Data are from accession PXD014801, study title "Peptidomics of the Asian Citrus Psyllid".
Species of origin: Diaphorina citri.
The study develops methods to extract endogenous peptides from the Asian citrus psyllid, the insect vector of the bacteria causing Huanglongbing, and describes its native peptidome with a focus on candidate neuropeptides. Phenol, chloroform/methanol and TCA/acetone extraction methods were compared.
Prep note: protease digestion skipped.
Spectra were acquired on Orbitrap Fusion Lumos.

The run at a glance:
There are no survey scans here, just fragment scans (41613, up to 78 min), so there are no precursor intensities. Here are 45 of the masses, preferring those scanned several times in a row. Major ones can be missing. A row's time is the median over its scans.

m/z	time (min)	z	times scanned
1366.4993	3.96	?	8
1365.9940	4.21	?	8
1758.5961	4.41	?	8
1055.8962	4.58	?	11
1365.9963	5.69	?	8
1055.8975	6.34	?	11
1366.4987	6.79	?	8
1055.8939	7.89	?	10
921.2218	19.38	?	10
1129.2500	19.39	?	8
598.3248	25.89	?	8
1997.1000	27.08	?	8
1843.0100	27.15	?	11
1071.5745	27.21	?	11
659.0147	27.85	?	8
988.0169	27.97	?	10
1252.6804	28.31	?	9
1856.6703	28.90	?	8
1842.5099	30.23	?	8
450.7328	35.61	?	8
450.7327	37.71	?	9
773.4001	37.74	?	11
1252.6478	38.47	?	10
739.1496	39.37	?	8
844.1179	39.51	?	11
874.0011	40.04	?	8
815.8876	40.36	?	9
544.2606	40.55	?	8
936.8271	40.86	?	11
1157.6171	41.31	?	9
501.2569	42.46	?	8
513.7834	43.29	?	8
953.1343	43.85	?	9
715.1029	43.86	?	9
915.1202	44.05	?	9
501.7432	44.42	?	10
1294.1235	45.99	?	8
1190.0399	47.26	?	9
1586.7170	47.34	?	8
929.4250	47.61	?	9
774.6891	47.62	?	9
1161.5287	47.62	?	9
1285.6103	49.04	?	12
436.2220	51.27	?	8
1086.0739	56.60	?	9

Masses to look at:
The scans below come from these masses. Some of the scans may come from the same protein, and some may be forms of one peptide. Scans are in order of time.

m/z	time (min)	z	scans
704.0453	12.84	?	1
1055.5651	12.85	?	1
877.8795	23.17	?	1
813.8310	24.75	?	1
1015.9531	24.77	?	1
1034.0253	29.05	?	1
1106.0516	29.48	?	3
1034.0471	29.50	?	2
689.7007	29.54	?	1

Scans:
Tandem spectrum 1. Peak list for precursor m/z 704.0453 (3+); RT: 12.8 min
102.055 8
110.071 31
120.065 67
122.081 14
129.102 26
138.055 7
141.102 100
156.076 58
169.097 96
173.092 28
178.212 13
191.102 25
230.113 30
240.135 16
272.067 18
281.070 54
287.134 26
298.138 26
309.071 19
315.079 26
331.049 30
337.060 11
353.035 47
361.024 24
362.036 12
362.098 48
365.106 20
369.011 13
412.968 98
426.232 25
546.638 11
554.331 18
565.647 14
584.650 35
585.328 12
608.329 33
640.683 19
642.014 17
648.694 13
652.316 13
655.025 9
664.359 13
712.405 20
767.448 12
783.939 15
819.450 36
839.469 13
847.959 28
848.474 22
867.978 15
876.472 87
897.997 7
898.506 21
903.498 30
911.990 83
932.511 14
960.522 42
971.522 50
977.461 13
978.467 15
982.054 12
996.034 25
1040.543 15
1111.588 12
Best hit: PAPAEKKSAPKKTGAASGGAGGAT - 0.90
Source protein: Uncharacterized protein LOC103516824 (LOC103516824, A0A1S3DFM8)
Ions assigned: y1+ = 120.07, y2+ = 191.10, y22++ = 971.52, b2+ = 169.10, b16++ = 767.45, b18++ = 839.47, b19++ = 867.98, b20++ = 903.50, b22++ = 960.52, b23++ = 996.03, y1-H2O+ = 102.06, y2-H2O+ = 173.09, y3-H2O+ = 230.11, y4-H2O+ = 287.13, a2+ = 141.10, int(APA) = 240.14, int(PAE) = 298.14, int(PAEK) = 426.23, int(PAEKK) = 554.33

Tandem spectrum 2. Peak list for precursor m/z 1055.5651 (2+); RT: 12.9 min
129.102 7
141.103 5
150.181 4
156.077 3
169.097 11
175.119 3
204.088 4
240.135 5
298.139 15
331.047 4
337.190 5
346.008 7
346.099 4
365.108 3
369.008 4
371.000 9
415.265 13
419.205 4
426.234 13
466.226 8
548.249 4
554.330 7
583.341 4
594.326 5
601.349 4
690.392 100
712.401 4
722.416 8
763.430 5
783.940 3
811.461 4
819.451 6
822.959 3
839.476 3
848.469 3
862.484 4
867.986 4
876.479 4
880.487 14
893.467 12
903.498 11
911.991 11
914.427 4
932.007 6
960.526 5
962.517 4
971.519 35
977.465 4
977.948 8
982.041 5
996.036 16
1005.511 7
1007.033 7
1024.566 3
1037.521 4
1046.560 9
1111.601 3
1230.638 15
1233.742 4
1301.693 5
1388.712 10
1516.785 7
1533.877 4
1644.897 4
Same neutral mass as scan 1, in a different charge state and at about the same time. Shared peaks include that scan's b2+, b18++, b19++, b20++, b22++, b23++ and y22++.
Best hit: PAPAEKKSAPKKTGAASGGAGGAT - 0.99
Source protein: Uncharacterized protein LOC103516824 (LOC103516824, A0A1S3DFM8)
Ions assigned: y13+ = 1005.51, y15+ = 1230.64, y16+ = 1301.69, y17+ = 1388.71, y18+ = 1516.79, y19+ = 1644.90, y19++ = 822.96, y22++ = 971.52, y23++ = 1007.03, b2+ = 169.10, b4+ = 337.19, b5+ = 466.23, b6+ = 594.33, b7+ = 722.42, b9+ = 880.49, b12+ = 1233.74, b16+ = 1533.88, b18++ = 839.48, b19++ = 867.99, b20++ = 903.50, b21++ = 932.01, b22++ = 960.53, b23++ = 996.04, y22-H2O++ = 962.52, b9-H2O+ = 862.48, a2+ = 141.10, p-H2O++ = 1046.56, int(APA) = 240.14, int(PAE) = 298.14, int(KKSA) = 415.27, int(PAEK) = 426.23, int(PAEKK) = 554.33

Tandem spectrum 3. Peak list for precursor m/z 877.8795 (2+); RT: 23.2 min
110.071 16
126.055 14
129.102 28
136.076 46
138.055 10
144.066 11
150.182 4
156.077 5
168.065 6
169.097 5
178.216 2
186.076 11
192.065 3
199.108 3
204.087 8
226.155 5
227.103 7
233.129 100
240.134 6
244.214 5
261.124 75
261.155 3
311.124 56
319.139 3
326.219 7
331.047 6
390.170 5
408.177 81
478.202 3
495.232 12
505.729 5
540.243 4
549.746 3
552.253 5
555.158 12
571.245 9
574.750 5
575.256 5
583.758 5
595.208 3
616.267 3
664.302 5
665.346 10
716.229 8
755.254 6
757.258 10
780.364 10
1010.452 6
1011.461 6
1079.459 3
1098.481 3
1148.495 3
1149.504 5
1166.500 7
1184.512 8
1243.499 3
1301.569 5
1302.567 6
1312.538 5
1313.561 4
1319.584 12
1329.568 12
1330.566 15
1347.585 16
Best hit: KDNHGIDTESSYPYE - 0.99
Source protein: Cathepsin L-like protein (A0A6G7S618)
Ions assigned: y2+ = 311.12, y3+ = 408.18, y4+ = 571.25, b4+ = 495.23, b5+ = 552.25, b7+ = 780.36, b9+ = 1010.45, b9++ = 505.73, b11+ = 1184.51, b12+ = 1347.59, y3-H2O+ = 390.17, b2-NH3+ = 227.10, b4-NH3+ = 478.20, b10-H2O++ = 540.24, b11-H2O+ = 1166.50, b11-H2O++ = 583.76, b12-H2O+ = 1329.57, b12-NH3+ = 1330.57, a12+ = 1319.58, int(YP-CO) = 233.13, int(YP) = 261.12, Imm-H = 110.07, Imm-Y = 136.08, b9+ iso1 = 1011.46

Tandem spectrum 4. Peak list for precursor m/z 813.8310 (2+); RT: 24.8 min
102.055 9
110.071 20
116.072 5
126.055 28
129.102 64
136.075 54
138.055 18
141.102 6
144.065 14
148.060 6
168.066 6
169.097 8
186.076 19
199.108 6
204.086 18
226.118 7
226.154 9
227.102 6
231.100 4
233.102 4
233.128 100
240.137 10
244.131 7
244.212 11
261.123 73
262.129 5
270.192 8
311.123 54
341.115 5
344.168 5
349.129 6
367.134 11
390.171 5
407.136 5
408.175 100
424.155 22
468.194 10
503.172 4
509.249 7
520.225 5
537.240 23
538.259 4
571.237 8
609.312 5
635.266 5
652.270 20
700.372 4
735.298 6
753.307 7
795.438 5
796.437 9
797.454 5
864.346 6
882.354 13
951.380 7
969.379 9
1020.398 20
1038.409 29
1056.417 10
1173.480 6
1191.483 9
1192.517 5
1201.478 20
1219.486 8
Against scan 3, the neutral mass is about 128.10 Da lighter. The peaks in common include that scan's y2+, y3+ and y4+. Shifted by that mass: that scan's b4+ to 367.13 (b3+ here), b5+ to 424.16 (b4+ here), b7+ to 652.27 (b6+ here), b9+ to 882.35 (b8+ here), b11+ to 1056.42 (b10+ here).
Best hit: DNHGIDTESSYPYE - 0.99
Source protein: Cathepsin L-like protein (A0A6G7S618)
Ions assigned: y1+ = 148.06, y2+ = 311.12, y3+ = 408.18, y4+ = 571.24, b3+ = 367.13, b4+ = 424.16, b5+ = 537.24, b6+ = 652.27, b7+ = 753.31, b8+ = 882.35, b9+ = 969.38, b10+ = 1056.42, b11+ = 1219.49, b7-H2O+ = 735.30, b8-H2O+ = 864.35, b9-H2O+ = 951.38, b10-H2O+ = 1038.41, b11-H2O+ = 1201.48, a11+ = 1191.48, int(YP-CO) = 233.13, int(YP) = 261.12, Imm-E = 102.06, Imm-H = 110.07, Imm-Y = 136.08

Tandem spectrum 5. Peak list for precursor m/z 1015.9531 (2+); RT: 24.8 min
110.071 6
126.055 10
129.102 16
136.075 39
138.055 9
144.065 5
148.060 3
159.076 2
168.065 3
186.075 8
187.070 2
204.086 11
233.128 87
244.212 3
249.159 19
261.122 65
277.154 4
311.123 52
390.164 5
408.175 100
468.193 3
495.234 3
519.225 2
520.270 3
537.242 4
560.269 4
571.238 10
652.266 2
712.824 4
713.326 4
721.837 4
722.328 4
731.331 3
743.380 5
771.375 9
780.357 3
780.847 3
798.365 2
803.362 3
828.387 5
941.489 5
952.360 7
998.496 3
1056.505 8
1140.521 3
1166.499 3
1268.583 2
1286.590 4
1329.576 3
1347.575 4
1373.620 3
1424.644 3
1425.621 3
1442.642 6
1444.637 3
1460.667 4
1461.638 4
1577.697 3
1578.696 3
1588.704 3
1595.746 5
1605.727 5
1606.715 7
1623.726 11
Compared with scan 3, this peptide measures about 276.15 Da heavier. Shared peaks include that scan's y2+, y3+ and y4+. Shifted by that mass: that scan's b4+ to 771.38 (b6+ here), b5+ to 828.39 (b7+ here), b7+ to 1056.51 (b9+ here), b9+ to 1286.59 (b11+ here), b11+ to 1460.67 (b13+ here).
Best hit: YIKDNHGIDTESSYPYE - 0.99
Source protein: Cathepsin L-like protein (A0A6G7S618)
Ions assigned: y1+ = 148.06, y2+ = 311.12, y3+ = 408.18, y4+ = 571.24, b2+ = 277.15, b4+ = 520.27, b6+ = 771.38, b7+ = 828.39, b8+ = 941.49, b9+ = 1056.51, b11+ = 1286.59, b12+ = 1373.62, b13+ = 1460.67, b14+ = 1623.73, y3-H2O+ = 390.16, b10-NH3+ = 1140.52, b11-H2O+ = 1268.58, b13-H2O+ = 1442.64, b13-H2O++ = 721.84, b13-NH3++ = 722.33, b14-H2O+ = 1605.73, b14-NH3+ = 1606.72, b14-H2O++ = 803.36, a2+ = 249.16, a6+ = 743.38, int(YP-CO) = 233.13, int(YP) = 261.12, Imm-H = 110.07, Imm-Y = 136.08

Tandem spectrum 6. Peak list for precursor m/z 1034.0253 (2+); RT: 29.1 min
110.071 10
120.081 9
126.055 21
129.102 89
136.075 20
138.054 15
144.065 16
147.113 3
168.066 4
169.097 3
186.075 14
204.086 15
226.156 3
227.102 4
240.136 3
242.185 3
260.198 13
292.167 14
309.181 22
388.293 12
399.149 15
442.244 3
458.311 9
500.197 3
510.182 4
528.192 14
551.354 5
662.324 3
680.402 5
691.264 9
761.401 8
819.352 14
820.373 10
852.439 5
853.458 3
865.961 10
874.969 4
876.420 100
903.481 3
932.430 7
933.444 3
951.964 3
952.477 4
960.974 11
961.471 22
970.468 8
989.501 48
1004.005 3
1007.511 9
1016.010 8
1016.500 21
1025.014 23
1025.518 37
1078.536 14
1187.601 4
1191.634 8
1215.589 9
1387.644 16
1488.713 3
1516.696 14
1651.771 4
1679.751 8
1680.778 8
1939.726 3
Best hit: AVDRGYVDIPEGDEYKLK - 0.99
Source protein: Cathepsin L-like protein (A0A6G7S618)
Ions assigned: y1+ = 147.11, y2+ = 260.20, y3+ = 388.29, y4+ = 551.35, y5+ = 680.40, y7+ = 852.44, y9+ = 1078.54, y10+ = 1191.63, b4+ = 442.24, b6+ = 662.32, b7+ = 761.40, b8+ = 876.42, b9+ = 989.50, b11+ = 1215.59, b13+ = 1387.64, b14+ = 1516.70, b15+ = 1679.75, b17++ = 960.97, y1-H2O+ = 129.10, y2-H2O+ = 242.19, b17-H2O++ = 951.96, a11+ = 1187.60, a15+ = 1651.77, p-H2O++ = 1025.01, p-NH3++ = 1025.52, int(PE) = 227.10, int(YK) = 292.17, int(PEGD) = 399.15, int(PEGDE) = 528.19, Imm-Y = 136.08, b17++ iso1 = 961.47

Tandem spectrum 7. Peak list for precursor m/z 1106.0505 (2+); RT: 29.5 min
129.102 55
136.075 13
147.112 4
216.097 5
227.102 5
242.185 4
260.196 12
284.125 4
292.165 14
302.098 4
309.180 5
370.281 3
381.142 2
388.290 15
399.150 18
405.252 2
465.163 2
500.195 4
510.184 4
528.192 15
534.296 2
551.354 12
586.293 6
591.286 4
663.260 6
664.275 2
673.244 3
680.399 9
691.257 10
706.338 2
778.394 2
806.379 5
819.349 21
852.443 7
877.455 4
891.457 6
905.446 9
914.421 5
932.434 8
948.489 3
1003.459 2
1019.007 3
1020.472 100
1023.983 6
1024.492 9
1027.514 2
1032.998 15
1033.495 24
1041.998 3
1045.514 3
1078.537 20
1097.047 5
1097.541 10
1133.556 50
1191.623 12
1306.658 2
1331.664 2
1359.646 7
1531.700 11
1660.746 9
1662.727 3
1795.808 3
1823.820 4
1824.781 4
Against scan 6, the neutral mass is about 144.05 Da heavier. Recurring here: scan 6's y1+, y2+, y3+, y4+, y5+, y7+, y9+ and y10+. Moved by the same mass: that scan's b4+ to 586.29 (b6+ here), b6+ to 806.38 (b8+ here), b7+ to 905.45 (b9+ here), b8+ to 1020.47 (b10+ here), b9+ to 1133.56 (b11+ here).
Best hit: SGAVDRGYVDIPEGDEYKLK - 0.99
Source protein: Cathepsin L-like protein (A0A6G7S618)
Ions assigned: y1+ = 147.11, y2+ = 260.20, y3+ = 388.29, y4+ = 551.35, y5+ = 680.40, y7+ = 852.44, y9+ = 1078.54, y10+ = 1191.62, y11+ = 1306.66, y15++ = 891.46, b3+ = 216.10, b6+ = 586.29, b8+ = 806.38, b9+ = 905.45, b10+ = 1020.47, b11+ = 1133.56, b13+ = 1359.65, b15+ = 1531.70, b16+ = 1660.75, b17+ = 1823.82, b19++ = 1033.00, y1-H2O+ = 129.10, y2-H2O+ = 242.19, y3-H2O+ = 370.28, y6-NH3+ = 778.39, b10-NH3+ = 1003.46, b19-H2O++ = 1023.98, b19-NH3++ = 1024.49, a9+ = 877.46, a13+ = 1331.66, a17+ = 1795.81, p-H2O++ = 1097.05, p-NH3++ = 1097.54, int(PE) = 227.10, int(PEG) = 284.13, int(YK) = 292.17, int(EGD) = 302.10, int(PEGD) = 399.15, int(YKL) = 405.25, int(GDEY) = 465.16, int(PEGDE) = 528.19, int(PEGDEY) = 691.26, Imm-Y = 136.08, b19++ iso1 = 1033.50

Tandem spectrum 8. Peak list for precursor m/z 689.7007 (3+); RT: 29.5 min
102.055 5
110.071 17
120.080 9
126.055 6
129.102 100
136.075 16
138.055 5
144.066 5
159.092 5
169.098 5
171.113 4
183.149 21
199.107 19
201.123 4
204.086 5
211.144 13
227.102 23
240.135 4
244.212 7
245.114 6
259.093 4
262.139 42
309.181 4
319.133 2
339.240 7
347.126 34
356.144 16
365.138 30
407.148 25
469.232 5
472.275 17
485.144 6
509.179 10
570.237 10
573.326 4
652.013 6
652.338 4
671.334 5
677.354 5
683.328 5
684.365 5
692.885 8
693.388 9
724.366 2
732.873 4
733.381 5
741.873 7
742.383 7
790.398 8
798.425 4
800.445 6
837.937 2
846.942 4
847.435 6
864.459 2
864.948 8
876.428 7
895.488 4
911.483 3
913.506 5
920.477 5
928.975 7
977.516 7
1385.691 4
Best hit: LPEEVDWRNKGAVTPIKD - 0.99
Source protein: Cathepsin L-like protein (A0A6G7S618)
Ions assigned: y2+ = 262.14, y4+ = 472.28, y5+ = 573.33, y8+ = 800.45, y12++ = 692.89, y15++ = 864.46, y16++ = 928.98, y17++ = 977.52, b2+ = 211.14, b4+ = 469.23, b6+ = 683.33, b14++ = 798.43, b15++ = 846.94, y2-NH3+ = 245.11, y12-NH3++ = 684.37, y16-NH3++ = 920.48, b15-H2O++ = 837.94, a2+ = 183.15, int(PIK) = 339.24, int(PEE) = 356.14, Imm-E = 102.06, Imm-W = 159.09, y12++ iso1 = 693.39

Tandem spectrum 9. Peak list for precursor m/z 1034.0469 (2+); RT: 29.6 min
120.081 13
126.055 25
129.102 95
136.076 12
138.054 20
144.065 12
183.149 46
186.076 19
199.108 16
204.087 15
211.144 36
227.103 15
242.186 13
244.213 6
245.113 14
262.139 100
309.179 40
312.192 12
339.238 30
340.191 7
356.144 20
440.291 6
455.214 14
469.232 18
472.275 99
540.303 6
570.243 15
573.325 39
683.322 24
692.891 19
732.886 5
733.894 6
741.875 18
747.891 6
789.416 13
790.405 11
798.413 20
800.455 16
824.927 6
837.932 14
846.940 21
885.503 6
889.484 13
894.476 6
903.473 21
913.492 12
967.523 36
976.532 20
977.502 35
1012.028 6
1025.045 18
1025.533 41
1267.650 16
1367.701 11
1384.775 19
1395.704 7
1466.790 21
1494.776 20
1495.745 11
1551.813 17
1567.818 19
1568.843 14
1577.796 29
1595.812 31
The same neutral mass as scan 8, in a different charge state and at about the same time. Shared peaks include that scan's b14++, b15++, y2+, y4+, y5+, y8+, y12++ and y17++.
Best hit: LPEEVDWRNKGAVTPIKD - 0.99
Source protein: Cathepsin L-like protein (A0A6G7S618)
Ions assigned: y2+ = 262.14, y4+ = 472.28, y5+ = 573.33, y8+ = 800.46, y12+ = 1384.78, y12++ = 692.89, y17++ = 977.50, b2+ = 211.14, b3+ = 340.19, b4+ = 469.23, b6+ = 683.32, b10+ = 1267.65, b12+ = 1395.70, b13+ = 1494.78, b13++ = 747.89, b14+ = 1595.81, b14++ = 798.41, b15++ = 846.94, b16++ = 903.47, b17++ = 967.52, y2-NH3+ = 245.11, y13-NH3++ = 741.88, b14-H2O+ = 1577.80, b14-H2O++ = 789.42, b15-H2O++ = 837.93, b16-H2O++ = 894.48, a2+ = 183.15, a3+ = 312.19, a12+ = 1367.70, a14+ = 1567.82, p-H2O++ = 1025.05, p-NH3++ = 1025.53, int(TP) = 199.11, int(PE) = 227.10, int(IK) = 242.19, int(PIK) = 339.24, int(PEE) = 356.14, int(PEEV) = 455.21, int(PEEVD) = 570.24

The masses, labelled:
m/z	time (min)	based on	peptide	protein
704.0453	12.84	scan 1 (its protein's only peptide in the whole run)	PAPAEKKSAPKKTGAASGGAGGAT	Uncharacterized protein LOC103516824 (A0A1S3DFM8) (rests on one peptide)
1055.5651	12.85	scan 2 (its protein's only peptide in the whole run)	PAPAEKKSAPKKTGAASGGAGGAT	Uncharacterized protein LOC103516824 (A0A1S3DFM8) (rests on one peptide)
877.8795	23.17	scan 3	KDNHGIDTESSYPYE	Cathepsin L-like protein (A0A6G7S618)
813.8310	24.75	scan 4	DNHGIDTESSYPYE	Cathepsin L-like protein (A0A6G7S618)
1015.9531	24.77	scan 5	YIKDNHGIDTESSYPYE	Cathepsin L-like protein (A0A6G7S618)
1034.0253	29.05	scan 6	AVDRGYVDIPEGDEYKLK	Cathepsin L-like protein (A0A6G7S618)
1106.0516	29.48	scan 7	SGAVDRGYVDIPEGDEYKLK	Cathepsin L-like protein (A0A6G7S618)
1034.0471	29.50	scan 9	LPEEVDWRNKGAVTPIKD	Cathepsin L-like protein (A0A6G7S618)
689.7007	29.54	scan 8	LPEEVDWRNKGAVTPIKD	Cathepsin L-like protein (A0A6G7S618)

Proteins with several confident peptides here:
- Scans 3, 4, 5, 6, 7, 8 and 9: 6 peptides of Cathepsin L-like protein (A0A6G7S618). These scans cover residues 119-136, 194-210 and 223-242 of its 336 residues.